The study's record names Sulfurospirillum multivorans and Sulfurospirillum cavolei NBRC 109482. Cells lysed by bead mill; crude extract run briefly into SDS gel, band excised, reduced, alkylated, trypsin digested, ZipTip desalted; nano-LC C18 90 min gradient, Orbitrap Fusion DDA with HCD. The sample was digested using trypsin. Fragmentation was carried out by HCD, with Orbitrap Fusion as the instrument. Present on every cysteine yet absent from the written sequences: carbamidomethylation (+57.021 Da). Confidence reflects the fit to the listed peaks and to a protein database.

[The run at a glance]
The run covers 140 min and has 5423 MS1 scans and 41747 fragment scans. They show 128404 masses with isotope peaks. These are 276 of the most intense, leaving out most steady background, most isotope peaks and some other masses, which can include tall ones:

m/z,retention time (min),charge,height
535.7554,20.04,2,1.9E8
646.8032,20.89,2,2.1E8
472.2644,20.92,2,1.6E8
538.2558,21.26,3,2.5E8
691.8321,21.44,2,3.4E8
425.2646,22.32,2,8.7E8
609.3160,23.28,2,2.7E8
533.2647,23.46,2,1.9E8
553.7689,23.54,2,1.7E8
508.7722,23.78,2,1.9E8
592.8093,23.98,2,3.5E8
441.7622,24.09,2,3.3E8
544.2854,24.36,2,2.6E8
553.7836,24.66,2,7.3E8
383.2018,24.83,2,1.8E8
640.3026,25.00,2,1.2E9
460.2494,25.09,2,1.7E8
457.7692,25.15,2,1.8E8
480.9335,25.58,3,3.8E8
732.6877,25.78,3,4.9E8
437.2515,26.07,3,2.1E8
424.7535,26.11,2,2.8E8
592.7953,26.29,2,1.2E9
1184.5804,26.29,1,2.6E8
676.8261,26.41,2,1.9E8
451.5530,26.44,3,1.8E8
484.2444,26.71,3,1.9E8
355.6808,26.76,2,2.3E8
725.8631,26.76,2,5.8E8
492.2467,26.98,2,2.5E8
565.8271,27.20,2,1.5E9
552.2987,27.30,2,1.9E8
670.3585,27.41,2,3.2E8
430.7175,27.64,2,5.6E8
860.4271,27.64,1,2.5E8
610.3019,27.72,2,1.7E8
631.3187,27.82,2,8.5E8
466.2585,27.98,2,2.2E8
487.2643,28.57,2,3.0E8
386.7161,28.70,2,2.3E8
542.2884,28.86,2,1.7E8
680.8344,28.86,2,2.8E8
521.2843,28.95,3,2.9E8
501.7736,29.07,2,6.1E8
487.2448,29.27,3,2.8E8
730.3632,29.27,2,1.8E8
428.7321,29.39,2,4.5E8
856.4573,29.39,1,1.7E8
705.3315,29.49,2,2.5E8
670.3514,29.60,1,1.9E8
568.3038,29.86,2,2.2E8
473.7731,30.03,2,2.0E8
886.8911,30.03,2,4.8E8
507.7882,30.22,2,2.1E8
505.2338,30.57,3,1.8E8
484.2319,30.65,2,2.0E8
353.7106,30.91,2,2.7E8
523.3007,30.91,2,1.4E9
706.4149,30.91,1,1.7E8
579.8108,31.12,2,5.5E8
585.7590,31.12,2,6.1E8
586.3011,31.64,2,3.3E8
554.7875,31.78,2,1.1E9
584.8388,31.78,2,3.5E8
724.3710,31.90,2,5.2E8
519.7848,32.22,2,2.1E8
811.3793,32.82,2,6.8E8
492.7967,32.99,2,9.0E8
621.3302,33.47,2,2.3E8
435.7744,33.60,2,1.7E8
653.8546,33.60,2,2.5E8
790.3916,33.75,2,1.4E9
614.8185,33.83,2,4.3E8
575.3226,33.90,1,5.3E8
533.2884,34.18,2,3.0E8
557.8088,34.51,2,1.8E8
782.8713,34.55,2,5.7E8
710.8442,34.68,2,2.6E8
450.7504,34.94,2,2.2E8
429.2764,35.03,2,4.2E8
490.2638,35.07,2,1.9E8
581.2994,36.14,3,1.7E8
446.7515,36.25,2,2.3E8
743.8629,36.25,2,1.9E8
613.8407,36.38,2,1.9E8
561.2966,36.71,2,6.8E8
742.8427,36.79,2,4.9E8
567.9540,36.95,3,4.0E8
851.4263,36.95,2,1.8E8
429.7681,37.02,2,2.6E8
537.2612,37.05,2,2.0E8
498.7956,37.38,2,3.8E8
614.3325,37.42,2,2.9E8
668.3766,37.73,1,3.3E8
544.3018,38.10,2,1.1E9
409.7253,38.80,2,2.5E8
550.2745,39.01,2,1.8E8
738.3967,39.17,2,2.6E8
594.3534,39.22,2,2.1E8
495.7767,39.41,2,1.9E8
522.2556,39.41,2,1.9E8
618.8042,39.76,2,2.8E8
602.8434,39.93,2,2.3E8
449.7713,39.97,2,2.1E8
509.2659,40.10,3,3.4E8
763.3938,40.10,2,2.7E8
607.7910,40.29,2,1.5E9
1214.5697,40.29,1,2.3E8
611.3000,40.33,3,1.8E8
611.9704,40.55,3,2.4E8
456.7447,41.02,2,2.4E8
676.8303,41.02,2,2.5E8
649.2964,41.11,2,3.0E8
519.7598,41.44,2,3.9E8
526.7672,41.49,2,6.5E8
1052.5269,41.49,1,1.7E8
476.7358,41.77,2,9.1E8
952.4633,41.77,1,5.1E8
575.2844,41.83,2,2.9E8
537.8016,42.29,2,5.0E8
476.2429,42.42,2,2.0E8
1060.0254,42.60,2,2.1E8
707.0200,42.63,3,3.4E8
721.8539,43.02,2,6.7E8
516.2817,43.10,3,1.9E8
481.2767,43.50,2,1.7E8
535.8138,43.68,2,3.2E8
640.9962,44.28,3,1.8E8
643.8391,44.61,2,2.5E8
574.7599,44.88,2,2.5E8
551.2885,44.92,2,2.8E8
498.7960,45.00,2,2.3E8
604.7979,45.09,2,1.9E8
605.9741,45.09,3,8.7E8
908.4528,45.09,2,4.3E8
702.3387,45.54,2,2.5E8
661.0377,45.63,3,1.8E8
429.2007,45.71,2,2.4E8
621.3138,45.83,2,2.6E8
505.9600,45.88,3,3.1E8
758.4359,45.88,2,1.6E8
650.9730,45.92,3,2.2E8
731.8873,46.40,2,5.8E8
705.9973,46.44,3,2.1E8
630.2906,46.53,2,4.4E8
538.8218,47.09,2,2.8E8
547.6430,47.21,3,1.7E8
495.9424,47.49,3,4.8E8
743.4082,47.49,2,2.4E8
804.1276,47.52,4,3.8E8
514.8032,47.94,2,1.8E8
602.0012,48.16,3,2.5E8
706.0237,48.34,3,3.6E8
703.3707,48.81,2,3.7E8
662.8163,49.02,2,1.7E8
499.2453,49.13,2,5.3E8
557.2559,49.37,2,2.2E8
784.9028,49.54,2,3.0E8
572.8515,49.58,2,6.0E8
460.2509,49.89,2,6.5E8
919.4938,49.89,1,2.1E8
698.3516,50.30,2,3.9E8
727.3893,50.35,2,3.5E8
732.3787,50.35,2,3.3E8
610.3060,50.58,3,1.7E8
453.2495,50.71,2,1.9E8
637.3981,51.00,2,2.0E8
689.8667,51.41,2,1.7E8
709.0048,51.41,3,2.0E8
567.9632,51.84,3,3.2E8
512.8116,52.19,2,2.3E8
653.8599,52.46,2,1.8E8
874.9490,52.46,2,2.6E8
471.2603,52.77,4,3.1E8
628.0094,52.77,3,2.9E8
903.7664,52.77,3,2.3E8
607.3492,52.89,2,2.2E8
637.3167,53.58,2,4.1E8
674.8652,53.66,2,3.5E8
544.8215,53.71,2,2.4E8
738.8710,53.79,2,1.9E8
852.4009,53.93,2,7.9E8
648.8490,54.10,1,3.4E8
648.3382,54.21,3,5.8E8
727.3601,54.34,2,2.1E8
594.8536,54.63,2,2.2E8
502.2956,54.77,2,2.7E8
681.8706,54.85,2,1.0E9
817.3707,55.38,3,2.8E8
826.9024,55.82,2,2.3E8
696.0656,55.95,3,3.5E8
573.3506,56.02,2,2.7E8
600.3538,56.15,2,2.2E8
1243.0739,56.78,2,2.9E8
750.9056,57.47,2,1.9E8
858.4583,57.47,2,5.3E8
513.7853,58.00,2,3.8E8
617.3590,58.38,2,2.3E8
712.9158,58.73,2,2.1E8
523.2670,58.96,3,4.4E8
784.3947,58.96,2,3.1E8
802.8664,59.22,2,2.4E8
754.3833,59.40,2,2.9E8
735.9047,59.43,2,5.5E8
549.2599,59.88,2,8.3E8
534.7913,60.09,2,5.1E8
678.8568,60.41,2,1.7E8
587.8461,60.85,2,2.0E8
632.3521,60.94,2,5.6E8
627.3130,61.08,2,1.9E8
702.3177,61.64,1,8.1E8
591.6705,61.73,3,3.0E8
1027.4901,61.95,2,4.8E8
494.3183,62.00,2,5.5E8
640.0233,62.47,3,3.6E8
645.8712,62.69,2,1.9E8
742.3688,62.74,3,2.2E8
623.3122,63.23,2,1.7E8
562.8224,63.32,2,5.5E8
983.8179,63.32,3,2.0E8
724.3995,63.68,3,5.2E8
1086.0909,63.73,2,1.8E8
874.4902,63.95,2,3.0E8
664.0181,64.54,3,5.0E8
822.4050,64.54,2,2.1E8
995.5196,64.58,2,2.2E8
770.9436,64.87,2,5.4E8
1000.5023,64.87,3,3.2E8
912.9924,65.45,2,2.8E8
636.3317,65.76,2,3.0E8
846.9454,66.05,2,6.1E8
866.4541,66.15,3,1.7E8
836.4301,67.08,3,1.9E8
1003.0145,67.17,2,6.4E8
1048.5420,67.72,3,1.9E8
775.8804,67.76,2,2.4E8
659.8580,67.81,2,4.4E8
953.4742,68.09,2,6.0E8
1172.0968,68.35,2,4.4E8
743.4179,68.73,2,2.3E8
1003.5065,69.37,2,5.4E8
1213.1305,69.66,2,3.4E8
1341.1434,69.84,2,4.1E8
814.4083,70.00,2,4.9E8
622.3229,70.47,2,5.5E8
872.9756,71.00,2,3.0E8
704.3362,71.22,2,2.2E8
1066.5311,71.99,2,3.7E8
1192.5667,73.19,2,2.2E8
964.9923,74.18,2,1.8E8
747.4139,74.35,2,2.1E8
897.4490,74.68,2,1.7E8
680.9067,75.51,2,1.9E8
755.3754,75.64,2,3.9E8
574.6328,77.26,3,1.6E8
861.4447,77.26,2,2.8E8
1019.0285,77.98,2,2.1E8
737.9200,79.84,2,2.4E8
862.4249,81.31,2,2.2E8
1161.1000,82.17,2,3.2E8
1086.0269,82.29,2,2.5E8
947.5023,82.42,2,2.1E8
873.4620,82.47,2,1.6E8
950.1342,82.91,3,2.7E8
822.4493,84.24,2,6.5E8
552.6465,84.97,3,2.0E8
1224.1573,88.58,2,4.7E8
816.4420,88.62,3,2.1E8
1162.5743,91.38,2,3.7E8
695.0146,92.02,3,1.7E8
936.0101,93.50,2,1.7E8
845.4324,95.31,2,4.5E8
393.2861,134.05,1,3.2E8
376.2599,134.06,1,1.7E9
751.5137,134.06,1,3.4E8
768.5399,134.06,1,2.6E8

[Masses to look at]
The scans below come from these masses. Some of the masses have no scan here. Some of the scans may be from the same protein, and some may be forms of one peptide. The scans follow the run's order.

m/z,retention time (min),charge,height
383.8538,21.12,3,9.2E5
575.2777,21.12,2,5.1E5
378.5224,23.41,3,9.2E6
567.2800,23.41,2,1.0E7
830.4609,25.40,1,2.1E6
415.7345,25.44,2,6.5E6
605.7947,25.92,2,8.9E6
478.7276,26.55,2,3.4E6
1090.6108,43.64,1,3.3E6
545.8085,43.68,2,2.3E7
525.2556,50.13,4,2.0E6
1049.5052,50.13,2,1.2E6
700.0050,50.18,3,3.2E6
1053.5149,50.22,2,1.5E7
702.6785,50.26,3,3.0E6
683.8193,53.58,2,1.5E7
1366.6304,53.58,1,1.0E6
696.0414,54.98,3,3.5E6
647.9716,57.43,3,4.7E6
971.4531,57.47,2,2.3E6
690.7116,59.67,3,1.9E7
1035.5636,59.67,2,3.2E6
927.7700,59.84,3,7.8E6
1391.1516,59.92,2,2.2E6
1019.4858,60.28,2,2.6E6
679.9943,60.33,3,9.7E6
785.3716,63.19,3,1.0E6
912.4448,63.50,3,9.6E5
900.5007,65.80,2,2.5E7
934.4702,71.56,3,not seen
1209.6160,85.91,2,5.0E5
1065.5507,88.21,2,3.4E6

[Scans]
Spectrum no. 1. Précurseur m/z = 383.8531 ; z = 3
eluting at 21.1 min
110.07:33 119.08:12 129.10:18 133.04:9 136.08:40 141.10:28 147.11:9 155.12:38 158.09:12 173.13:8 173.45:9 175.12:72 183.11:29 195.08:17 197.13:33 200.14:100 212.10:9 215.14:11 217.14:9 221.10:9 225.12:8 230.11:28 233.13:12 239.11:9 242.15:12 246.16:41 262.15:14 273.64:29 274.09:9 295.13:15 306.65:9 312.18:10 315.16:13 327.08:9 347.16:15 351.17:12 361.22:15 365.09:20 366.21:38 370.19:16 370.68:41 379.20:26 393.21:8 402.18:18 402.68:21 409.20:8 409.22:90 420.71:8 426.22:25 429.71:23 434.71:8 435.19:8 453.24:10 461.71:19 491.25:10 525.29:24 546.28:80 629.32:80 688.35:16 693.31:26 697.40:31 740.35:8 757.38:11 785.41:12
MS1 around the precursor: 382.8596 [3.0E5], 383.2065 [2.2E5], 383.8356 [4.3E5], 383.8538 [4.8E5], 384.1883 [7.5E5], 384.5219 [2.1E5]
Match: NITQM[+15.9949]HYAR (confidence 99%)
Source protein: Phosphomethylpyrimidine synthase (thiC, A0AA86DXF0)
Ion assignments:
y1 +R: 175.12
y2 +A: 246.16
y3 +Y: 409.22
y4 +H: 546.28
y4++: 273.64
y5 +M[+15.9949]: 693.31
y5++: 347.16
y7++ +TQ: 461.71
y1-NH3: 158.09
y5-CH4SO: 629.32
y5-CH4SO++: 315.16
y6-CH4SO: 757.38
y6-NH3++: 402.68
y7-CH4SO++: 429.71
a2: 200.14
imm. H: 110.07
imm. Y: 136.08
Looks chimeric with: CGM[+15.9949]PYVNHR, charge 3, m/z 383.84; its peaks: y2 312.18, b3 365.09, y3 426.22, y4 525.29, y5 688.35, y6 785.41

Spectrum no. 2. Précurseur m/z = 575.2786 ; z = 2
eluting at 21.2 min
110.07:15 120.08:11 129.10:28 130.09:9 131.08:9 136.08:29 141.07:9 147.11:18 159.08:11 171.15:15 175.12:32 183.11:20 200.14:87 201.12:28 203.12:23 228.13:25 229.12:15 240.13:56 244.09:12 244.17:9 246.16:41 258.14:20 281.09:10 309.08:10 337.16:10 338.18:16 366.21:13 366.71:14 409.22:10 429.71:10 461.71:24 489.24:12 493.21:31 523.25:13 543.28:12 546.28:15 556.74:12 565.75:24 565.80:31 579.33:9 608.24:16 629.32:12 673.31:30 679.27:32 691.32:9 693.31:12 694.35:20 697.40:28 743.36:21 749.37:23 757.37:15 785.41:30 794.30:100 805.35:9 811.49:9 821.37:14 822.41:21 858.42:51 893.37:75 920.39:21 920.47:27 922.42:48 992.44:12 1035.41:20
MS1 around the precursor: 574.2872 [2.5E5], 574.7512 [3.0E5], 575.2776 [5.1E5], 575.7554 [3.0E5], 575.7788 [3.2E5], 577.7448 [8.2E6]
Same neutral mass as scan 1, in a different charge state and at about the same time. Recurring here: scan 1's y1, y2, y3, y4, y5 and y7++.
Match: NITQM[+15.9949]HYAR (confidence 99%)
Source protein: Phosphomethylpyrimidine synthase (thiC, A0AA86DXF0)
Ion assignments:
y1 +R: 175.12
y2 +A: 246.16
y3 +Y: 409.22
y4 +H: 546.28
y5 +M[+15.9949]: 693.31
y6 +Q: 821.37
y7 +T: 922.42
y7++: 461.71
b2 +NI: 228.13
y5-CH4SO: 629.32
y6-CH4SO: 757.37
y7-CH4SO: 858.42
y7-CH4SO++: 429.71
a2: 200.14
precursor-CH4SO++: 543.28
imm. H: 110.07
imm. Y: 136.08

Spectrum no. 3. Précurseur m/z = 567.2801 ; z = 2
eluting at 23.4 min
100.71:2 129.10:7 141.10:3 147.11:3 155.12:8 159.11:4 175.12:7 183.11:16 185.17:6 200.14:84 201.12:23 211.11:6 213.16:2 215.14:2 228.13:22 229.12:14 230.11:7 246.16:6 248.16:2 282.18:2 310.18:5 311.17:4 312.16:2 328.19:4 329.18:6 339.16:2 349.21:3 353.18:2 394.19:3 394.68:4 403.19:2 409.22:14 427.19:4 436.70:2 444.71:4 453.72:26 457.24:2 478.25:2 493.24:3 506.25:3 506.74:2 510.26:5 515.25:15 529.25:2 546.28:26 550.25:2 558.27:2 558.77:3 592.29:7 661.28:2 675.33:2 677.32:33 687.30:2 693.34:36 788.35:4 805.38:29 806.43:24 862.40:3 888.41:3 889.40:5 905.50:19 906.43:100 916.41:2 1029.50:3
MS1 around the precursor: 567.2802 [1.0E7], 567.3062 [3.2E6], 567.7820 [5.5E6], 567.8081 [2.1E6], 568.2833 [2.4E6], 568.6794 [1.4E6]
Against scan 1, this peptide measures about 15.99 Da lighter. Recurring here: that scan's y1, y2, y3 and y4. Moved by the same mass, divided by the ion's charge: that scan's y5 to 677.32, y5++ to 339.16, y7++ to 453.72.
Match: NITQMHYAR (confidence 99%)
Source protein: Phosphomethylpyrimidine synthase (thiC, A0AA86DXF0)
Ion assignments:
y1 +R: 175.12
y2 +A: 246.16
y3 +Y: 409.22
y4 +H: 546.28
y5 +M: 677.32
y5++: 339.16
y6 +Q: 805.38
y6++: 403.19
y7 +T: 906.43
y7++: 453.72
y8++ +I: 510.26
b2 +NI: 228.13
b3 +T: 329.18
b4 +Q: 457.24
y4-NH3: 529.25
y6-NH3: 788.35
y6-NH3++: 394.68
y7-NH3: 889.40
b2-NH3: 211.11
b3-H2O: 311.17
b3-NH3: 312.16
a2: 200.14
precursor-H2O++: 558.27
precursor-NH3++: 558.77
int. IT: 215.14
int. TQ: 230.11

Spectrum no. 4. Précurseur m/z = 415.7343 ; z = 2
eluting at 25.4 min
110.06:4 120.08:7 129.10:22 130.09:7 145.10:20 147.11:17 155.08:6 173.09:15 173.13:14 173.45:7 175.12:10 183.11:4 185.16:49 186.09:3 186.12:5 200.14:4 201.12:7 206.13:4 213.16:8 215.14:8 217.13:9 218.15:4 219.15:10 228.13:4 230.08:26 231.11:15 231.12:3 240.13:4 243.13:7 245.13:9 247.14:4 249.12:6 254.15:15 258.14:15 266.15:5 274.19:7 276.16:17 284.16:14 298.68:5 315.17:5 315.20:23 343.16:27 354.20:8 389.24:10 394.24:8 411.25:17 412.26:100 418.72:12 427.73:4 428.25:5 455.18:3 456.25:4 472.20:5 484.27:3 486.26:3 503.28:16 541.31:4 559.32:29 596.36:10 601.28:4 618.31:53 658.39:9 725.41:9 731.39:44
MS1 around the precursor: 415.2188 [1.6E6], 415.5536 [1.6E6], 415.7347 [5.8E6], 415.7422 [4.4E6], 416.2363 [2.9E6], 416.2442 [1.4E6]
Match: VLDNLEK (confidence 99%)
Source protein: Phosphomethylpyrimidine synthase (thiC, A0AA86DXF0)
Ion assignments:
y1 +K: 147.11
y2 +E: 276.16
y3 +L: 389.24
y4 +N: 503.28
y5 +D: 618.31
y6 +L: 731.39
b2 +VL: 213.16
y1-H2O: 129.10
y1-NH3: 130.09
y2-H2O: 258.14
y4-NH3: 486.26
y5-NH3: 601.28
a2: 185.16
int. LDN: 343.16
int. LDNL: 456.25
int. DNLE: 472.20

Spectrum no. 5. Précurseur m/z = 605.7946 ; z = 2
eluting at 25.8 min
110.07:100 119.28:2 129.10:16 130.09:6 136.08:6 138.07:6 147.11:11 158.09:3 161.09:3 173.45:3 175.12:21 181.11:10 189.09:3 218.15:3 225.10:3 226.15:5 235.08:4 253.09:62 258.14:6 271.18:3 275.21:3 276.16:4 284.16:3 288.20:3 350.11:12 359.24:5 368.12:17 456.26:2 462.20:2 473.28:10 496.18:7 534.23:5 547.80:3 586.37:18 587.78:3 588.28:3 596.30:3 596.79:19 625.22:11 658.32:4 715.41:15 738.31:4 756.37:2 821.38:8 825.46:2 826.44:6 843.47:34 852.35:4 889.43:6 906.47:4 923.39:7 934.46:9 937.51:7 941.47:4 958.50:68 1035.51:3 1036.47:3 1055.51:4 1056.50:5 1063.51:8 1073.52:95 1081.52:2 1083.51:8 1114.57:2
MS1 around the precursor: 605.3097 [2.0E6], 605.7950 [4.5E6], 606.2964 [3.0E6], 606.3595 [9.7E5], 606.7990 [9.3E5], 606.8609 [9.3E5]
Match: HDDQELNALR (confidence 99%)
Source protein: Phosphomethylpyrimidine synthase (thiC, A0AA86DXF0)
Ion assignments:
y1 +R: 175.12
y2 +L: 288.20
y3 +A: 359.24
y4 +N: 473.28
y5 +L: 586.37
y6 +E: 715.41
y7 +Q: 843.47
y8 +D: 958.50
y9 +D: 1073.52
b2 +HD: 253.09
b3 +D: 368.12
b4 +Q: 496.18
b5 +E: 625.22
b6 +L: 738.31
b7 +N: 852.35
b8 +A: 923.39
b8++: 462.20
b9 +L: 1036.47
y1-NH3: 158.09
y2-NH3: 271.18
y4-NH3: 456.26
y7-H2O: 825.46
y7-NH3: 826.44
y8-NH3: 941.47
y9-H2O: 1055.51
y9-NH3: 1056.50
b2-H2O: 235.08
b3-H2O: 350.11
a2: 225.10
precursor-H2O++: 596.79
imm. H: 110.07

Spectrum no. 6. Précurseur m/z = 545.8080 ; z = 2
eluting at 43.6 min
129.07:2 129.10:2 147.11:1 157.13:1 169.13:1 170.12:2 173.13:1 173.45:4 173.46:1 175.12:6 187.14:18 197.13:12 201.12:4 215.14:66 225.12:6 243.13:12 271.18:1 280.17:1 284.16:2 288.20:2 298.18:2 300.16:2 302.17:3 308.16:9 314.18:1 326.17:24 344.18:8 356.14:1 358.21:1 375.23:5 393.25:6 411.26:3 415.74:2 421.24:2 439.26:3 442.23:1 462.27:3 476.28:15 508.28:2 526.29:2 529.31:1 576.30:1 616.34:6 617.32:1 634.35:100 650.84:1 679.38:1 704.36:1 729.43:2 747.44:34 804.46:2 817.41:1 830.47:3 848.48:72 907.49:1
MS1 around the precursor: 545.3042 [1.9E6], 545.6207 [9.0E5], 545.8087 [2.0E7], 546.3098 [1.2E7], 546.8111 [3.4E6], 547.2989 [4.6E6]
Match: EITLSATSLR (confidence 99%)
Source protein: Phosphomethylpyrimidine synthase (thiC, A0AA86DXF0)
Ion assignments:
y1 +R: 175.12
y2 +L: 288.20
y3 +S: 375.23
y4 +T: 476.28
y6 +SA: 634.35
y7 +L: 747.44
y8 +T: 848.48
b2 +EI: 243.13
b3 +T: 344.18
y2-NH3: 271.18
y3-NH3: 358.21
y5-H2O: 529.31
y6-H2O: 616.34
y6-NH3: 617.32
y7-H2O: 729.43
y8-H2O: 830.47
y8-H2O++: 415.74
b2-H2O: 225.12
b3-H2O: 326.17
b4-H2O: 439.26
b5-H2O: 526.29
a2: 215.14
int. LS-CO: 173.13
int. LS: 201.12
int. TLS-H2O: 284.16
int. TLS: 302.17
Looks chimeric with: KGYIPEELQDQVSK, charge 3, m/z 545.29; its peaks: y1 147.11, b4 462.27, y5 576.30, y6 704.36, b7 817.41

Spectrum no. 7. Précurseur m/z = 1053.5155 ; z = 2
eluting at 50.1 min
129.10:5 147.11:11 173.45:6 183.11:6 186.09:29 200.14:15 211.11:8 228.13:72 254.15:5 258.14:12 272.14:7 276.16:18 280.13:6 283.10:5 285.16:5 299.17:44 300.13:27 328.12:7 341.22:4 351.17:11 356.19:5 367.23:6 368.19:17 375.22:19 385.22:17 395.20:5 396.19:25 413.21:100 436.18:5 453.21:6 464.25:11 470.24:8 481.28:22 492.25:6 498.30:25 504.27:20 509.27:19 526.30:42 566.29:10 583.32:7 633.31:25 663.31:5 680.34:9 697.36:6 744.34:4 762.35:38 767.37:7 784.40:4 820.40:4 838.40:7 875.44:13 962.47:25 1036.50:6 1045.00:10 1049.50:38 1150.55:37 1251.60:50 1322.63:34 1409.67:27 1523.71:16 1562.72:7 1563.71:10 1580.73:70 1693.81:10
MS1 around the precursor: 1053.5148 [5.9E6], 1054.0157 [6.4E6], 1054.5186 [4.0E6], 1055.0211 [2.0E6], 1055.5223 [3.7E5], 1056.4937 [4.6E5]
Match: INANIGNSATTSSIEEEVEK (confidence 99%)
Source protein: Phosphomethylpyrimidine synthase (thiC, A0AA86DXF0)
Ion assignments:
y1 +K: 147.11
y2 +E: 276.16
y3 +V: 375.22
y4 +E: 504.27
y5 +E: 633.31
y6 +E: 762.35
y7 +I: 875.44
y8 +S: 962.47
y9 +S: 1049.50
y10 +T: 1150.55
y11 +T: 1251.60
y12 +A: 1322.63
y13 +S: 1409.67
y14 +N: 1523.71
y15 +G: 1580.73
y16 +I: 1693.81
b2 +IN: 228.13
b3 +A: 299.17
b4 +N: 413.21
b5 +I: 526.30
b6 +G: 583.32
b7 +N: 697.36
b8 +S: 784.40
y1-H2O: 129.10
y2-H2O: 258.14
y6-H2O: 744.34
y15-H2O: 1562.72
y15-NH3: 1563.71
b2-NH3: 211.11
b4-H2O: 395.20
b4-NH3: 396.19
b5-NH3: 509.27
b6-NH3: 566.29
b7-NH3: 680.34
b8-NH3: 767.37
b9-NH3: 838.40
a2: 200.14
a4: 385.22
a5: 498.30
precursor-NH3++: 1045.00
int. NA: 186.09
int. NIG: 285.16
int. NAN: 300.13
int. ANIG: 356.19

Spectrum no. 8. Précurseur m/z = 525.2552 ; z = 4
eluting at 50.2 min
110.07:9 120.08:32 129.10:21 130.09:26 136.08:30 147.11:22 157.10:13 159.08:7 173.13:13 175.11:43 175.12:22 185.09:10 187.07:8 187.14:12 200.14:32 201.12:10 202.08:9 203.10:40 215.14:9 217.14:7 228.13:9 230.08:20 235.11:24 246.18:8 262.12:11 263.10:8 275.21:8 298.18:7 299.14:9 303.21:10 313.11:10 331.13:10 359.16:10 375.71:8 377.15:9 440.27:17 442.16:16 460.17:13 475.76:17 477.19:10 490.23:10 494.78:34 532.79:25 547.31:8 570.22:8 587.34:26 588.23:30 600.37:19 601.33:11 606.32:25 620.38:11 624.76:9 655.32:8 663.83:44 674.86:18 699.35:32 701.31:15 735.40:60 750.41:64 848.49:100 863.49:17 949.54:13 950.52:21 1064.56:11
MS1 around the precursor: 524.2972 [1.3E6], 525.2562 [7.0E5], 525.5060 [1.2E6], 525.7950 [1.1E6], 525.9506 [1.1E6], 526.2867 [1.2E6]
Match: NDTEQLADFNSIYFHKR (confidence 99%)
Source protein: Phosphomethylpyrimidine synthase (thiC, A0AA86DXF0)
Ion assignments:
y1 +R: 175.12
y2 +K: 303.21
y3 +H: 440.27
y4 +F: 587.34
y5 +Y: 750.41
y5++: 375.71
y6 +I: 863.49
y7 +S: 950.52
y7++: 475.76
y8 +N: 1064.56
y8++: 532.79
y9++ +F: 606.32
y10++ +D: 663.83
y11++ +A: 699.35
b2 +ND: 230.08
b3 +T: 331.13
b4 +E: 460.17
b5 +Q: 588.23
b6 +L: 701.31
y10-NH3++: 655.32
b3-H2O: 313.11
b4-H2O: 442.16
b5-H2O: 570.22
a2: 202.08
int. AD-CO: 159.08
int. SI-CO: 173.13
int. AD: 187.07
int. SI: 201.12
int. DF-CO: 235.11
int. FN: 262.12
int. DF: 263.10
int. TEQ: 359.16
int. DFN: 377.15
imm. H: 110.07
imm. F: 120.08
imm. Y: 136.08

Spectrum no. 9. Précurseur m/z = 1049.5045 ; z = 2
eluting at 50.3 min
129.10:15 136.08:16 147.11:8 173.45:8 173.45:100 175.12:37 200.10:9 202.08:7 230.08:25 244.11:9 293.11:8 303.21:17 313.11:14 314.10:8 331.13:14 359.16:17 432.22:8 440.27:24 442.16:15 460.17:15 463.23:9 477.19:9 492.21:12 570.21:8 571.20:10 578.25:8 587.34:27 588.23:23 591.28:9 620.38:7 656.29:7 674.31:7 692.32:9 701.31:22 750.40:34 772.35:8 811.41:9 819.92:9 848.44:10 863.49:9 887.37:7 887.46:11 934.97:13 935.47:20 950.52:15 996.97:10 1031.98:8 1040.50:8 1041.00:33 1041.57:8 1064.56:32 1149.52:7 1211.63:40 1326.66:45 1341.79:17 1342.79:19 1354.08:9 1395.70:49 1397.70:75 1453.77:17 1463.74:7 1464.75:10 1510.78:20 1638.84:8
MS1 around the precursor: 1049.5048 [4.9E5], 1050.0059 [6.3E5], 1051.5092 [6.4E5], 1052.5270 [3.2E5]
Same neutral mass as scan 8, at another charge and at about the same time. Shared peaks include scan 8's y1, y2, y3, y4, y5, y6, y7 and y8.
Match: NDTEQLADFNSIYFHKR (confidence 99%)
Source protein: Phosphomethylpyrimidine synthase (thiC, A0AA86DXF0)
Ion assignments:
y1 +R: 175.12
y2 +K: 303.21
y3 +H: 440.27
y4 +F: 587.34
y5 +Y: 750.40
y6 +I: 863.49
y7 +S: 950.52
y8 +N: 1064.56
y9 +F: 1211.63
y10 +D: 1326.66
y11 +A: 1397.70
y12 +L: 1510.78
y13 +Q: 1638.84
y13++: 819.92
y15++ +TE: 934.97
b2 +ND: 230.08
b3 +T: 331.13
b4 +E: 460.17
b5 +Q: 588.23
b6 +L: 701.31
b7 +A: 772.35
b8 +D: 887.37
y13-NH3++: 811.41
b3-H2O: 313.11
b3-NH3: 314.10
b4-H2O: 442.16
b5-H2O: 570.21
b5-NH3: 571.20
a2: 202.08
precursor-H2O++: 1040.50
precursor-NH3++: 1041.00
int. TEQ: 359.16
imm. Y: 136.08
y15++ isotope: 935.47

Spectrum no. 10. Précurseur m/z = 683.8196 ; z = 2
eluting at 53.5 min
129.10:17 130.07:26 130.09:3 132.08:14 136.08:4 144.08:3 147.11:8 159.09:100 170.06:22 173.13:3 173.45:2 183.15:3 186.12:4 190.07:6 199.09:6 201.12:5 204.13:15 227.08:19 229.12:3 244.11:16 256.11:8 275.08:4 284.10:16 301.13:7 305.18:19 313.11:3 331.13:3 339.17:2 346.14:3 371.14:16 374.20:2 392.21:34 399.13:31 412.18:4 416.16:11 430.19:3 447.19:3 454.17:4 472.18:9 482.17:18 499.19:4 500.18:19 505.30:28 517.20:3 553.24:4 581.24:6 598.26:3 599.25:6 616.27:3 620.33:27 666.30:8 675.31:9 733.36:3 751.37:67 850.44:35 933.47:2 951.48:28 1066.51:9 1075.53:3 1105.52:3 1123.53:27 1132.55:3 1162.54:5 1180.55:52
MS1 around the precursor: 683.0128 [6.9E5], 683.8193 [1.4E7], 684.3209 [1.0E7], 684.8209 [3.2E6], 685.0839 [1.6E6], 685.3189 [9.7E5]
Match: WGGDTVMDLSTGK (confidence 99%)
Source protein: Phosphomethylpyrimidine synthase (thiC, A0AA86DXF0)
Ion assignments:
y1 +K: 147.11
y2 +G: 204.13
y3 +T: 305.18
y4 +S: 392.21
y5 +L: 505.30
y6 +D: 620.33
y7 +M: 751.37
y8 +V: 850.44
y9 +T: 951.48
y10 +D: 1066.51
y11 +G: 1123.53
y12 +G: 1180.55
b2 +WG: 244.11
b3 +G: 301.13
b4 +D: 416.16
b5 +T: 517.20
b6 +V: 616.27
y1-H2O: 129.10
y1-NH3: 130.09
y2-H2O: 186.12
y4-H2O: 374.20
y7-H2O: 733.36
y9-H2O: 933.47
y11-H2O: 1105.52
y12-H2O: 1162.54
b5-H2O: 499.19
b6-H2O: 598.26
precursor-NH3++: 675.31
int. TV-CO: 173.13
int. TV: 201.12
int. DL: 229.12
int. GGDT: 331.13
int. VMD: 346.14
int. DTVM: 447.19
imm. W: 159.09

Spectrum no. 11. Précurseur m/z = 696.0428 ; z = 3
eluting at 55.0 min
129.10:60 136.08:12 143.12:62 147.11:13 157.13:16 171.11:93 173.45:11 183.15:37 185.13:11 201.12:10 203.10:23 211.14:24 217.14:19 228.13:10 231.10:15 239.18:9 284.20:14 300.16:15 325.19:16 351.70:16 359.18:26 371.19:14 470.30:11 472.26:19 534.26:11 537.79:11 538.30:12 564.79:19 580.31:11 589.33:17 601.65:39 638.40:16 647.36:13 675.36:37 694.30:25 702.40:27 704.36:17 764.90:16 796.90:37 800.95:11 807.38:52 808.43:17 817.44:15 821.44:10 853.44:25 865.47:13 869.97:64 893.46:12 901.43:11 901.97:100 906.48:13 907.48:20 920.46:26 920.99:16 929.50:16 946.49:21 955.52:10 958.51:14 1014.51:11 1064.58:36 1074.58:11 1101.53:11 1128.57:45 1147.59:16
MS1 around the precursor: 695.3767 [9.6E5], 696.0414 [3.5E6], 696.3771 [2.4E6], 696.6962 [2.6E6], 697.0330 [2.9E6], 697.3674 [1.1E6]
Match: AVLPLNVNHPEAEPM[+15.9949]IIGR (confidence 90%)
Source protein: Phosphomethylpyrimidine synthase (thiC, A0AA86DXF0)
Ion assignments:
y6: 702.40
y6++: 351.70
y10: 1128.57
y10++: 564.79
y14++: 796.90
y15++ +L: 853.44
y16++ +P: 901.97
y16+++: 601.65
y17++ +L: 958.51
b2 +AV: 171.11
b3 +L: 284.20
y6-CH4SO: 638.40
y10-CH4SO: 1064.58
y14-CH4SO++: 764.90
y15-CH4SO++: 821.44
y16-CH4SO++: 869.97
y16-NH3++: 893.46
a2: 143.12
int. PLN: 325.19
int. PLNVN: 538.30
int. PLNVNH: 675.36
Looks chimeric with: TEQEAKDVIKELDGLSGQK, charge 3, m/z 696.70; its peaks: y1 147.11, b2 231.10, y6 589.33, y7 704.36, y8 817.44, b8 901.43, y9 946.49, b9 1014.51, y10 1074.58

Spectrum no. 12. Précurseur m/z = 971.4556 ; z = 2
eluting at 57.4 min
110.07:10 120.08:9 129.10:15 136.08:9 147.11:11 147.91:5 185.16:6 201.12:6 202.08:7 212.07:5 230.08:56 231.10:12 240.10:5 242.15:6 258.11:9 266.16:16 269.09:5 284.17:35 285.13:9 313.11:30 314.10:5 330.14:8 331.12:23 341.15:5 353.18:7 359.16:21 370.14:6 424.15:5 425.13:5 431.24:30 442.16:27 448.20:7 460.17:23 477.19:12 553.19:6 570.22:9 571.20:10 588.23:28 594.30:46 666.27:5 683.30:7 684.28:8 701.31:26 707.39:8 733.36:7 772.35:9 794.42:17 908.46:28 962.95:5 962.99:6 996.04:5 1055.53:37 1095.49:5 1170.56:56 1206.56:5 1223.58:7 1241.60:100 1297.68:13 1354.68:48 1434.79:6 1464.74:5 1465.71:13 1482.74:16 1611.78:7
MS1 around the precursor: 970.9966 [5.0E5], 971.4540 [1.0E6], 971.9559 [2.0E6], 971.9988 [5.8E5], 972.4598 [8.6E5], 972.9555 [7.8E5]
Relative to scan 8, the neutral mass is about 156.10 Da lighter. Recurring here: scan 8's b2, b3, b4, b5 and b6. Shifted by that mass: that scan's y3 to 284.17 (y2 here), y4 to 431.24 (y3 here), y5 to 594.30 (y4 here), y6 to 707.39 (y5 here), y7 to 794.42 (y6 here).
Match: NDTEQLADFNSIYFHK (confidence 99%)
Source protein: Phosphomethylpyrimidine synthase (thiC, A0AA86DXF0)
Ion assignments:
y1 +K: 147.11
y2 +H: 284.17
y3 +F: 431.24
y4 +Y: 594.30
y5 +I: 707.39
y6 +S: 794.42
y7 +N: 908.46
y8 +F: 1055.53
y9 +D: 1170.56
y10 +A: 1241.60
y11 +L: 1354.68
y12 +Q: 1482.74
y13 +E: 1611.78
b2 +ND: 230.08
b3 +T: 331.12
b4 +E: 460.17
b5 +Q: 588.23
b6 +L: 701.31
b7 +A: 772.35
y1-H2O: 129.10
y2-H2O: 266.16
y10-H2O: 1223.58
y12-H2O: 1464.74
y12-NH3: 1465.71
y12-NH3++: 733.36
b2-H2O: 212.07
b3-H2O: 313.11
b3-NH3: 314.10
b4-H2O: 442.16
b5-H2O: 570.22
b5-NH3: 571.20
b6-H2O: 683.30
b6-NH3: 684.28
a2: 202.08
precursor-NH3++: 962.95
int. SI: 201.12
int. TE: 231.10
int. EQ-H2O: 240.10
int. QL: 242.15
int. EQ: 258.11
int. FH: 285.13
int. TEQ-H2O: 341.15
int. TEQ: 359.16
int. YFH: 448.20
imm. H: 110.07
imm. F: 120.08
imm. Y: 136.08

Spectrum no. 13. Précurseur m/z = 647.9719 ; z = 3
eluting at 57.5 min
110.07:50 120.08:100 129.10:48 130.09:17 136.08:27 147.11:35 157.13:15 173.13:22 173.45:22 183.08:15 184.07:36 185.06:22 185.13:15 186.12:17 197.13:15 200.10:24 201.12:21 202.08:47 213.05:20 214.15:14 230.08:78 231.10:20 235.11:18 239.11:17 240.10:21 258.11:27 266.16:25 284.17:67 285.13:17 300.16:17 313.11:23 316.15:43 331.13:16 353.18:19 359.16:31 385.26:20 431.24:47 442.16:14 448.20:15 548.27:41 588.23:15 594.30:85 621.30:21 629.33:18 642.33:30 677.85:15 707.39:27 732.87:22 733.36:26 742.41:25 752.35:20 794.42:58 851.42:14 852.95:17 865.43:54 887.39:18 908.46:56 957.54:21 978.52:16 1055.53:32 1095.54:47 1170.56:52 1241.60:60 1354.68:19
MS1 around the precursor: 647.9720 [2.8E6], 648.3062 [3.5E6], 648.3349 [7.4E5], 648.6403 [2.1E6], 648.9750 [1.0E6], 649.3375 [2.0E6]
The same neutral mass as scan 12, in a different charge state and at about the same time. The peaks in common include scan 12's y4, y5, y6, y7, y8, y9, y10 and y11.
Match: NDTEQLADFNSIYFHK (confidence 99%)
Source protein: Phosphomethylpyrimidine synthase (thiC, A0AA86DXF0)
Ion assignments:
y1 +K: 147.11
y2 +H: 284.17
y3 +F: 431.24
y4 +Y: 594.30
y5 +I: 707.39
y6 +S: 794.42
y7 +N: 908.46
y8 +F: 1055.53
y9 +D: 1170.56
y10 +A: 1241.60
y10++: 621.30
y11 +L: 1354.68
y11++: 677.85
b2 +ND: 230.08
b3 +T: 331.13
b5 +EQ: 588.23
y1-H2O: 129.10
y1-NH3: 130.09
y2-H2O: 266.16
y12-H2O++: 732.87
y12-NH3++: 733.36
b2-NH3: 213.05
b3-H2O: 313.11
b4-H2O: 442.16
a2: 202.08
int. LA-CO: 157.13
int. SI-CO: 173.13
int. LA: 185.13
int. SI: 201.12
int. TE: 231.10
int. EQ-H2O: 240.10
int. EQ: 258.11
int. FH: 285.13
int. LAD: 300.16
int. TEQ: 359.16
int. YFH: 448.20
imm. H: 110.07
imm. F: 120.08
imm. Y: 136.08
Looks chimeric with: SDLIIEEEFAK, charge 2, m/z 647.33; its peaks: b3 316.15, y6 752.35, y7 865.43, y8 978.52

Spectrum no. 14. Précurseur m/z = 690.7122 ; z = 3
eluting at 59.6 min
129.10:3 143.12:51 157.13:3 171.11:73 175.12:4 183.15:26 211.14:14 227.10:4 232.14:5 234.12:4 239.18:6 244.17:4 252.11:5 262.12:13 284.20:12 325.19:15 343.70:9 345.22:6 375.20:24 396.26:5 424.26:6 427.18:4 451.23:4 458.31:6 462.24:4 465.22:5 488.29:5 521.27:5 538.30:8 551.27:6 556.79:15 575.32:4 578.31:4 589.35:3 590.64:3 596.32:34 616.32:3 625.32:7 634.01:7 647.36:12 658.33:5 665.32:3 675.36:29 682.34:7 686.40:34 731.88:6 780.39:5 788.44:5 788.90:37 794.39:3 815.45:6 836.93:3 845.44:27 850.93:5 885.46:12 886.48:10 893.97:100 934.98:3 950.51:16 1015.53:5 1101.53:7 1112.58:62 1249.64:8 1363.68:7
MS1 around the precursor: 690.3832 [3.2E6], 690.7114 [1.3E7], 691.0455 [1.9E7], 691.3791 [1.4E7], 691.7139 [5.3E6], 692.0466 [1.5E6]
Compared with scan 11, the neutral mass is about 15.99 Da lighter. The peaks in common include that scan's b2 and b3. Shifted by that mass, divided by the ion's charge: that scan's y6 to 686.40, y6++ to 343.70, y10 to 1112.58, y10++ to 556.79, y14++ to 788.90.
Match: AVLPLNVNHPEAEPMIIGR (confidence 99%)
Source protein: Phosphomethylpyrimidine synthase (thiC, A0AA86DXF0)
Ion assignments:
y1 +R: 175.12
y2 +G: 232.14
y3 +I: 345.22
y4 +I: 458.31
y5 +M: 589.35
y6 +P: 686.40
y6++: 343.70
y7 +E: 815.45
y8 +A: 886.48
y9 +E: 1015.53
y10 +P: 1112.58
y10++: 556.79
y11 +H: 1249.64
y11++: 625.32
y12 +N: 1363.68
y12++: 682.34
y13++ +V: 731.88
y14++ +N: 788.90
y15++ +L: 845.44
y16++ +P: 893.97
y16+++: 596.32
y17++ +L: 950.51
y17+++: 634.01
b2 +AV: 171.11
b3 +L: 284.20
y11-H2O++: 616.32
y14-NH3++: 780.39
y15-NH3++: 836.93
y16-NH3++: 885.46
a2: 143.12
int. LP-CO: 183.15
int. LP: 211.14
int. PE: 227.10
int. NH: 252.11
int. PLN: 325.19
int. PLNV: 424.26
int. PEAE: 427.18
int. NVNH: 465.22
int. PLNVN: 538.30
int. PLNVNH: 675.36

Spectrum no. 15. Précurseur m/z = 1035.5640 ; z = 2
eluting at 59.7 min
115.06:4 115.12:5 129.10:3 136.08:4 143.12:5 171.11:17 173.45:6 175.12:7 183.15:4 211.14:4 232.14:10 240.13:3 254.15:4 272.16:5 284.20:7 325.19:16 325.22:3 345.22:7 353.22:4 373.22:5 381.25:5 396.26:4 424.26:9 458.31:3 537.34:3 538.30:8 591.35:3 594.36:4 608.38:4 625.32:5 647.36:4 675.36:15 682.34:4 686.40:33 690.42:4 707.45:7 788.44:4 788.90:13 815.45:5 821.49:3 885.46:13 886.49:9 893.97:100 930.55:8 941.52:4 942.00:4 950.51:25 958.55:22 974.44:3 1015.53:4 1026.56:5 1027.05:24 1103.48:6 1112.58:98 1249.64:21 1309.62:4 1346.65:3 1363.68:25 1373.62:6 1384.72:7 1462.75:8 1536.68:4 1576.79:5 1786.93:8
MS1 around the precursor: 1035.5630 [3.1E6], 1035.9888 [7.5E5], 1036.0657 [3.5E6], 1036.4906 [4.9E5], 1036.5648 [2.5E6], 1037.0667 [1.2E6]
Same neutral mass as scan 14, in a different charge state and at about the same time. The peaks in common include that scan's y10, y11, y11++, y12, y12++, y14++, y16++ and y17++.
Match: AVLPLNVNHPEAEPMIIGR (confidence 99%)
Source protein: Phosphomethylpyrimidine synthase (thiC, A0AA86DXF0)
Ion assignments:
y1 +R: 175.12
y2 +G: 232.14
y3 +I: 345.22
y4 +I: 458.31
y6 +PM: 686.40
y7 +E: 815.45
y8 +A: 886.49
y9 +E: 1015.53
y10 +P: 1112.58
y11 +H: 1249.64
y11++: 625.32
y12 +N: 1363.68
y12++: 682.34
y13 +V: 1462.75
y14 +N: 1576.79
y14++: 788.90
y16 +PL: 1786.93
y16++: 893.97
y17++ +L: 950.51
b2 +AV: 171.11
b3 +L: 284.20
b4 +P: 381.25
b6 +LN: 608.38
b7 +V: 707.45
b8 +N: 821.49
b9 +H: 958.55
b13: 1384.72
y12-NH3: 1346.65
y16-NH3++: 885.46
y17-NH3++: 942.00
b6-NH3: 591.35
b7-NH3: 690.42
b9-NH3: 941.52
a2: 143.12
a9: 930.55
precursor-H2O++: 1026.56
precursor-NH3++: 1027.05
int. LP-CO: 183.15
int. LP: 211.14
int. PLN: 325.19
int. PLNV: 424.26
int. PLNVN: 538.30
int. PLNVNH: 675.36

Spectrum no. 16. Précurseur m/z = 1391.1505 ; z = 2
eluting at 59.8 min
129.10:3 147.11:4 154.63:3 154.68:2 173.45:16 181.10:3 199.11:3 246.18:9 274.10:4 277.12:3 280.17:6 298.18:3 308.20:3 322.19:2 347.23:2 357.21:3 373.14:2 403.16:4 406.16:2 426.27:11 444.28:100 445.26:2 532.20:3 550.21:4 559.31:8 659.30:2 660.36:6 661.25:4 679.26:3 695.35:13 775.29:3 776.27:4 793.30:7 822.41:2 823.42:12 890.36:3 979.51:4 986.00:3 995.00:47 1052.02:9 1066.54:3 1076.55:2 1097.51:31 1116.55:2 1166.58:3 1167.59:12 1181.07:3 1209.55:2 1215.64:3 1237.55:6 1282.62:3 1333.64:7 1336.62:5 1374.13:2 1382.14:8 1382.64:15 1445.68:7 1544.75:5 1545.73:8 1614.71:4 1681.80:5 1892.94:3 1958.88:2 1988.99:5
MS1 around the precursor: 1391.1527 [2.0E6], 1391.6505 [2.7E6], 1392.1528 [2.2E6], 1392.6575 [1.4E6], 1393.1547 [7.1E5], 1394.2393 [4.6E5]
Match: DGTFEENPPLHVYDTSGVYTDPTVK (confidence 99%)
Source protein: Phosphomethylpyrimidine synthase (thiC, A0AA86DXF0)
Ion assignments:
y1 +K: 147.11
y2 +V: 246.18
y3 +T: 347.23
y4 +P: 444.28
y5 +D: 559.31
y6 +T: 660.36
y7 +Y: 823.42
y9 +GV: 979.51
y10 +S: 1066.54
y11 +T: 1167.59
y12 +D: 1282.62
y13 +Y: 1445.68
y14 +V: 1544.75
y15 +H: 1681.80
y18 +PPL: 1988.99
y18++: 995.00
y19++ +N: 1052.02
y20++ +E: 1116.55
y21++ +E: 1181.07
y24++ +GTF: 1333.64
b3 +DGT: 274.10
b5 +FE: 550.21
b6 +E: 679.26
b7 +N: 793.30
b8 +P: 890.36
b11 +PLH: 1237.55
b12 +V: 1336.62
b14 +YD: 1614.71
b18: 1958.88
y1-H2O: 129.10
y4-H2O: 426.27
y18-H2O++: 986.00
b4-H2O: 403.16
b5-H2O: 532.20
b6-H2O: 661.25
b7-H2O: 775.29
b7-NH3: 776.27
a11: 1209.55
precursor-H2O++: 1382.14
precursor-NH3++: 1382.64
int. PT-H2O: 181.10
int. PT: 199.11
int. FE: 277.12
int. PTV-H2O: 280.17
int. PTV: 298.18
int. PPL: 308.20
int. EEN: 373.14
int. FEE: 406.16
int. PPLH: 445.26

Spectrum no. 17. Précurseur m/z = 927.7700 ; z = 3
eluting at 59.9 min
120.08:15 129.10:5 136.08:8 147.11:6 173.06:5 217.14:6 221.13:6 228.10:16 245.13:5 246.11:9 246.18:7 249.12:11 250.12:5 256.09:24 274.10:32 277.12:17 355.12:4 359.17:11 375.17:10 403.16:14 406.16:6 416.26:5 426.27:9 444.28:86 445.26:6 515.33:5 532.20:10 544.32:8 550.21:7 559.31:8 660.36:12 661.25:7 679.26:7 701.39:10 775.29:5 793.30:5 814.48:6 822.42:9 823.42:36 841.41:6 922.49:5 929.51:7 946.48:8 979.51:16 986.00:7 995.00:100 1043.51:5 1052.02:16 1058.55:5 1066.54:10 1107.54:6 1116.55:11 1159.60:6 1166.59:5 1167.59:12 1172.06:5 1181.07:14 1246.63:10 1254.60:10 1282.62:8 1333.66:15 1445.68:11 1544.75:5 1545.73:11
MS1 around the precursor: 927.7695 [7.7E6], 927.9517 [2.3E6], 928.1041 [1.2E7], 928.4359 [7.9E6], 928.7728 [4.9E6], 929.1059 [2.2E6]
The same neutral mass as scan 16, at another charge and at about the same time. Recurring here: that scan's y11, y12, y13, y14, y18++, y19++, y20++ and y21++.
Match: DGTFEENPPLHVYDTSGVYTDPTVK (confidence 99%)
Source protein: Phosphomethylpyrimidine synthase (thiC, A0AA86DXF0)
Ion assignments:
y1 +K: 147.11
y2 +V: 246.18
y4 +PT: 444.28
y5 +D: 559.31
y6 +T: 660.36
y7 +Y: 823.42
y8 +V: 922.49
y9 +G: 979.51
y10 +S: 1066.54
y11 +T: 1167.59
y12 +D: 1282.62
y13 +Y: 1445.68
y14 +V: 1544.75
y15++ +H: 841.41
y17++ +PL: 946.48
y18++ +P: 995.00
y19++ +N: 1052.02
y20++ +E: 1116.55
y21++ +E: 1181.07
y22++ +F: 1254.60
b2 +DG: 173.06
b3 +T: 274.10
b5 +FE: 550.21
b6 +E: 679.26
b7 +N: 793.30
y1-H2O: 129.10
y4-H2O: 426.27
y18-H2O++: 986.00
y19-NH3++: 1043.51
y20-H2O++: 1107.54
y21-H2O++: 1172.06
b3-H2O: 256.09
b4-H2O: 403.16
b5-H2O: 532.20
b6-H2O: 661.25
b7-H2O: 775.29
a3: 246.11
int. TF-CO: 221.13
int. TF: 249.12
int. FE: 277.12
int. FEE: 406.16
int. PPLH: 445.26
int. PPLHV: 544.32
imm. F: 120.08
imm. Y: 136.08
Looks chimeric with: IMNYSSTEDLGEVLQR, charge 2, m/z 927.95; its peaks: b2 245.13, b3 359.17, y3 416.26, y4 515.33, y6 701.39, y7 814.48, y8 929.51, y9 1058.55, y10 1159.60, y11 1246.63, y12 1333.66

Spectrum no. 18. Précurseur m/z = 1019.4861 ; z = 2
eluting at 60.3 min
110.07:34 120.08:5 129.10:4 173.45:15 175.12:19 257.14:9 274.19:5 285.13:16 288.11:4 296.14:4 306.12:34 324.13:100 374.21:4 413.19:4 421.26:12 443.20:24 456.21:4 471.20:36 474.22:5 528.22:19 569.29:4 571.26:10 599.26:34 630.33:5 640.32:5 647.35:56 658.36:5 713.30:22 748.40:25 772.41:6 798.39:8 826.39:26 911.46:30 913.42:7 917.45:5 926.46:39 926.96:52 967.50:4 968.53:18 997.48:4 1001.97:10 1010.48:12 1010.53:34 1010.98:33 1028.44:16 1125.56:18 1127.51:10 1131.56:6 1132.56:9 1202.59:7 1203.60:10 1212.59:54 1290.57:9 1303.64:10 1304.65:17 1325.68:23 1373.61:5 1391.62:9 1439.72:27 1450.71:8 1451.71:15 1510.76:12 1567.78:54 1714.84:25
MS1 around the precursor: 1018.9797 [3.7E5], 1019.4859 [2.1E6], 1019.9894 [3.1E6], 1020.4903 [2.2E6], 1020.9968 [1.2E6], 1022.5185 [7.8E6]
Match: GEHFGANLSDVYTPEFVR (confidence 99%)
Source protein: Phosphomethylpyrimidine synthase (thiC, A0AA86DXF0)
Ion assignments:
y1 +R: 175.12
y2 +V: 274.19
y3 +F: 421.26
y5 +PE: 647.35
y6 +T: 748.40
y7 +Y: 911.46
y8 +V: 1010.53
y9 +D: 1125.56
y10 +S: 1212.59
y11 +L: 1325.68
y12 +N: 1439.72
y13 +A: 1510.76
y14 +G: 1567.78
y15 +F: 1714.84
y16++ +H: 926.46
b3 +GEH: 324.13
b4 +F: 471.20
b5 +G: 528.22
b6 +A: 599.26
b7 +N: 713.30
b8 +L: 826.39
b9 +S: 913.42
b10 +D: 1028.44
b11 +V: 1127.51
b12 +Y: 1290.57
b13 +T: 1391.62
y5-NH3: 630.33
y16-H2O++: 917.45
b3-H2O: 306.12
b13-H2O: 1373.61
a3: 296.14
a4: 443.20
a6: 571.26
a8: 798.39
precursor-H2O++: 1010.48
precursor-NH3++: 1010.98
int. HF-CO: 257.14
int. HF: 285.13
int. HFGA: 413.19
imm. H: 110.07
imm. F: 120.08
y16++ isotope: 926.96

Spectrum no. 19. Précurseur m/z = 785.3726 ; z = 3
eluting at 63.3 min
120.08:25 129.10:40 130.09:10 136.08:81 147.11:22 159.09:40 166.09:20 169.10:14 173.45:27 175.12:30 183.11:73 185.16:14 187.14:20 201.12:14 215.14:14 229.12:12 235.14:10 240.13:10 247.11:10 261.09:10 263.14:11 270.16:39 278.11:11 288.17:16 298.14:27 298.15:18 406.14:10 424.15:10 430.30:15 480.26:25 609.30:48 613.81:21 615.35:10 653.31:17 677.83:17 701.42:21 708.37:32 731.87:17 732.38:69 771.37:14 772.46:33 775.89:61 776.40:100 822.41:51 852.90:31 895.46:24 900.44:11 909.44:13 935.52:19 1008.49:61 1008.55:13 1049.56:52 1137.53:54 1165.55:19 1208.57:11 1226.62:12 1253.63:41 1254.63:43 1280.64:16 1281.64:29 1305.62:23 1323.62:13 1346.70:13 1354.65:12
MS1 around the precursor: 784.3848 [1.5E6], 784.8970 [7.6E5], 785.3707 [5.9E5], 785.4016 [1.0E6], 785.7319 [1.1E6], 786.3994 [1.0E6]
Match: EMYLIYGEEPHEFTPTIER (confidence 90%)
Source protein: histidine kinase (SMUL_2973, A0AA86APT8)
Ion assignments:
y1 +R: 175.12
y5: 615.35
y10: 1226.62
y10++: 613.81
y13++ +GEE: 771.37
y14++ +Y: 852.90
y15++ +I: 909.44
b2 +EM: 261.09
b3 +Y: 424.15
y15-H2O++: 900.44
b3-H2O: 406.14
imm. F: 120.08
imm. Y: 136.08

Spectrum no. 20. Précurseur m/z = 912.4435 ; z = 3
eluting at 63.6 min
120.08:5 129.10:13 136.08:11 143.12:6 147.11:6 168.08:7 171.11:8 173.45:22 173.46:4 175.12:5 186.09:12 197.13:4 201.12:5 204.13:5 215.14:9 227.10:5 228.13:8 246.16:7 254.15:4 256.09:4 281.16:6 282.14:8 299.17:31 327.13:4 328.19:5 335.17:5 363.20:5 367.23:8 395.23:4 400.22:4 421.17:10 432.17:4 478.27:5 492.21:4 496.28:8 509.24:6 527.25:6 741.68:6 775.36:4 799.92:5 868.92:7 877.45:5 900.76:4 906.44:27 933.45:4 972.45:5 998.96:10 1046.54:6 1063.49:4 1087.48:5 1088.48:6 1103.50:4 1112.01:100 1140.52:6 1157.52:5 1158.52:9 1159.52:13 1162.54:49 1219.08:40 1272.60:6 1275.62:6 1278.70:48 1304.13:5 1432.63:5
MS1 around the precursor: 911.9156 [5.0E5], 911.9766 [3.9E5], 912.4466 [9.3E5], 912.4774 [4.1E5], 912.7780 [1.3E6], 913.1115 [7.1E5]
Match: QGIITPEMEYVAIRENCNLEEAR (confidence 99%)
Source protein: Phosphomethylpyrimidine synthase (thiC, A0AA86DXF0)
Ion assignments:
y1 +R: 175.12
y2 +A: 246.16
y14++: 868.92
y15++ +E: 933.45
y16++ +M: 998.96
y17++ +E: 1063.49
y18++ +P: 1112.01
y20++ +IT: 1219.08
y21++ +I: 1275.62
y22++ +G: 1304.13
b2 +QG: 186.09
b3 +I: 299.17
b10: 1162.54
y18-NH3++: 1103.50
b2-H2O: 168.08
b3-H2O: 281.16
b3-NH3: 282.14
b4-NH3: 395.23
b5-NH3: 496.28
precursor-H2O+++: 906.44
int. GI-CO: 143.12
int. GI: 171.11
int. IT-H2O: 197.13
int. IT: 215.14
int. PE: 227.10
int. NL: 228.13
imm. Y: 136.08

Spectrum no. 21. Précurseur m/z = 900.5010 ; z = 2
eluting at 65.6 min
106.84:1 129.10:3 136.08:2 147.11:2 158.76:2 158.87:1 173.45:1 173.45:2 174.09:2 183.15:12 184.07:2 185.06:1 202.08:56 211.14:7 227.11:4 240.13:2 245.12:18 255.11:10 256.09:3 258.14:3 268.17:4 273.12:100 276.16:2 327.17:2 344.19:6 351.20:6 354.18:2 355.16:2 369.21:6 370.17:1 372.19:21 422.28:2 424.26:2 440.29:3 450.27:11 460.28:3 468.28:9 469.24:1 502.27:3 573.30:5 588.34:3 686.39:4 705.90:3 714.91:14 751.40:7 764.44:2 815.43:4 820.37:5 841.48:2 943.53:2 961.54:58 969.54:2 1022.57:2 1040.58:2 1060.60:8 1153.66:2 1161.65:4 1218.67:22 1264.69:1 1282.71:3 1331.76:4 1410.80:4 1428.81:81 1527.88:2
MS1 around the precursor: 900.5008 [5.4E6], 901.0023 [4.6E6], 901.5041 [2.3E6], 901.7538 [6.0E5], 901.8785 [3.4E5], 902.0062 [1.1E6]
Match: NSAVPIGTVPIYQALEK (confidence 99%)
Source protein: Phosphomethylpyrimidine synthase (thiC, A0AA86DXF0)
Ion assignments:
y1 +K: 147.11
y2 +E: 276.16
y4 +AL: 460.28
y5 +Q: 588.34
y6 +Y: 751.40
y8 +PI: 961.54
y9 +V: 1060.60
y10 +T: 1161.65
y11 +G: 1218.67
y12 +I: 1331.76
y13 +P: 1428.81
y13++: 714.91
y14 +V: 1527.88
y14++: 764.44
b2 +NS: 202.08
b3 +A: 273.12
b4 +V: 372.19
b5 +P: 469.24
y1-H2O: 129.10
y2-H2O: 258.14
y8-H2O: 943.53
y13-H2O: 1410.80
y13-H2O++: 705.90
b2-H2O: 184.07
b2-NH3: 185.06
b3-H2O: 255.11
b3-NH3: 256.09
b4-H2O: 354.18
b4-NH3: 355.16
a2: 174.09
a3: 245.12
a4: 344.19
int. PI-CO: 183.15
int. PI: 211.14
int. AVP: 268.17
int. PIGT: 369.21
int. PIGTV: 468.28
int. PIYQ: 502.27
int. PIYQA: 573.30
int. PIYQAL: 686.39
imm. Y: 136.08

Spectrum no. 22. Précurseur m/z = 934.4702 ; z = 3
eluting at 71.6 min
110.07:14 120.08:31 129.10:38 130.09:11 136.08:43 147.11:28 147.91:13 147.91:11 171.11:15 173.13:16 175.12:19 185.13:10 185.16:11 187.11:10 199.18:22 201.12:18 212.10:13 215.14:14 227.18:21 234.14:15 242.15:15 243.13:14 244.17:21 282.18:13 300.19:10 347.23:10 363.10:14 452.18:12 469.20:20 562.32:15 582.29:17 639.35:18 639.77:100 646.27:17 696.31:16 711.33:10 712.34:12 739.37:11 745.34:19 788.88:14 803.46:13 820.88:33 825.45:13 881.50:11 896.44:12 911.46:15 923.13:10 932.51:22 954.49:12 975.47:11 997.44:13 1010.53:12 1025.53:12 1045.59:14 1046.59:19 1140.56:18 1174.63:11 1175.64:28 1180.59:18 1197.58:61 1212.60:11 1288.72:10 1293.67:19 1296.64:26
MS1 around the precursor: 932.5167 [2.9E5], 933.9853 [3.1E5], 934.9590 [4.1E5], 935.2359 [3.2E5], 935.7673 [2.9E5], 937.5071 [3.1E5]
Against scan 18, this peptide measures about 763.43 Da heavier. Recurring here: scan 18's y1, y7 and y8.
Match: LLGSQHKGEHFGANLSDVYTPEFVR (confidence 60%); or another sequence or form (confidence 40%)
Source protein: Phosphomethylpyrimidine synthase (thiC, A0AA86DXF0), if the peptide is right
Ion assignments:
y1 +R: 175.12
y7: 911.46
y8 +V: 1010.53
b2 +LL: 227.18
b17++: 896.44
a2: 199.18
imm. H: 110.07
imm. F: 120.08
imm. Y: 136.08

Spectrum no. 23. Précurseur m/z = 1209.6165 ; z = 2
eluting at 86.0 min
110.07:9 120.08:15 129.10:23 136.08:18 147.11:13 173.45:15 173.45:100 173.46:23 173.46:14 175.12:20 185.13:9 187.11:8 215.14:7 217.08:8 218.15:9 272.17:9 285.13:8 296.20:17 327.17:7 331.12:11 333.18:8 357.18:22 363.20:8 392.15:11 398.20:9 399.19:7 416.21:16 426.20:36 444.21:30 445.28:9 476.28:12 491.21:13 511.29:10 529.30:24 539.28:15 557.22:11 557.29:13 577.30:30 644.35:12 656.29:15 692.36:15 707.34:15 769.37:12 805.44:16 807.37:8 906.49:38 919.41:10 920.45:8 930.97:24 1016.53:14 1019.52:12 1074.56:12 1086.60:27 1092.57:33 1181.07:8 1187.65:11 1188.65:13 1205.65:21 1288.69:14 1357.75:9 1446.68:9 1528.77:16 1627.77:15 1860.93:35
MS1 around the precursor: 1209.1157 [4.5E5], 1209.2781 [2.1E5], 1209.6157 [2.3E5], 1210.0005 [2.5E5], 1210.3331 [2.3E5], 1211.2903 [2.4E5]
Match: IAGDSIPSNEEVLWTITDITSR isolated at M+1 (confidence 99%)
Source protein: histidine kinase (SMUL_2973, A0AA86APT8)
Ion assignments:
y1 +R: 175.12
y3 +TS: 363.20
y4 +I: 476.28
y6 +TD: 692.36
y7 +I: 805.44
y8 +T: 906.49
y9 +W: 1092.57
y10 +L: 1205.65
y16: 1860.93
y16++: 930.97
b2 +IA: 185.13
b4 +GD: 357.18
b5 +S: 444.21
b6 +I: 557.29
y9-H2O: 1074.56
y10-H2O: 1187.65
y11-NH3++: 644.35
b5-H2O: 426.20
b6-H2O: 539.28
a5: 416.21
a6: 529.30
int. SNE: 331.12
int. PSNEE: 557.22
int. PSNEEV: 656.29
y10-H2O isotope: 1188.65

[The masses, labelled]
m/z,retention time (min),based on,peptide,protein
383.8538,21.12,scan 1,NITQM[+15.9949]HYAR,thiC
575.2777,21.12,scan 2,NITQM[+15.9949]HYAR,thiC
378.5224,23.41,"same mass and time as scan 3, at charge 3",NITQMHYAR,thiC
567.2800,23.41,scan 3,NITQMHYAR,thiC
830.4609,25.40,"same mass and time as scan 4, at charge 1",VLDNLEK,thiC
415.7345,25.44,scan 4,VLDNLEK,thiC
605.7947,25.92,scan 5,HDDQELNALR,thiC
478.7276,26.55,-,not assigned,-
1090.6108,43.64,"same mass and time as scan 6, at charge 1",EITLSATSLR,thiC
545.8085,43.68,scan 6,EITLSATSLR,thiC
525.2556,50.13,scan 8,NDTEQLADFNSIYFHKR,thiC
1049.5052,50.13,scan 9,NDTEQLADFNSIYFHKR,thiC
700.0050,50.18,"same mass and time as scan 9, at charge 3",NDTEQLADFNSIYFHKR,thiC
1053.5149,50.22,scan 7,INANIGNSATTSSIEEEVEK,thiC
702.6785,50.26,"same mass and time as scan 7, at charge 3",INANIGNSATTSSIEEEVEK,thiC
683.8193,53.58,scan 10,WGGDTVMDLSTGK,thiC
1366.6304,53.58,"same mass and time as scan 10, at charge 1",WGGDTVMDLSTGK,thiC
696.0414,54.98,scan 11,AVLPLNVNHPEAEPM[+15.9949]IIGR,thiC
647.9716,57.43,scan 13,NDTEQLADFNSIYFHK,thiC
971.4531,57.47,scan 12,NDTEQLADFNSIYFHK,thiC
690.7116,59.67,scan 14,AVLPLNVNHPEAEPMIIGR,thiC
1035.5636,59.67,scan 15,AVLPLNVNHPEAEPMIIGR,thiC
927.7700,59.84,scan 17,DGTFEENPPLHVYDTSGVYTDPTVK,thiC
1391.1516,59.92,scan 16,DGTFEENPPLHVYDTSGVYTDPTVK,thiC
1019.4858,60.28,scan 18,GEHFGANLSDVYTPEFVR,thiC
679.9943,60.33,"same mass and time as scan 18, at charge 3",GEHFGANLSDVYTPEFVR,thiC
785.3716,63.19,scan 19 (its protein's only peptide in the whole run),EMYLIYGEEPHEFTPTIER,histidine kinase (A0AA86APT8) (rests on one peptide)
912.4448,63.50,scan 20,QGIITPEMEYVAIRENCNLEEAR,thiC
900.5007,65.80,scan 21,NSAVPIGTVPIYQALEK,thiC
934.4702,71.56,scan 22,LLGSQHKGEHFGANLSDVYTPEFVR (uncertain),"thiC, if the peptide is right"
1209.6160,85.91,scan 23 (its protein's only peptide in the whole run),IAGDSIPSNEEVLWTITDITSR isolated at M+1,histidine kinase (A0AA86APT8) (rests on one peptide)
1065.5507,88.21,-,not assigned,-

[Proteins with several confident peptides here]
- Scans 1, 2, 3, 4, 5, 6, 7, 8, 9, 10, 11, 12, 13, 14, 15, 16, 17, 18, 20 and 21: 13 peptides of Phosphomethylpyrimidine synthase (thiC, A0AA86DXF0). These scans cover residues 4-10, 40-74, 93-119, 134-165, 176-193, 201-219, 225-244, 251-263 and 275-291 of its 622 residues. Scan 22 may belong here too.
- Scans 19 and 23: 2 peptides of histidine kinase (SMUL_2973, A0AA86APT8). These scans cover residues 106-127 and 168-186 of its 516 residues.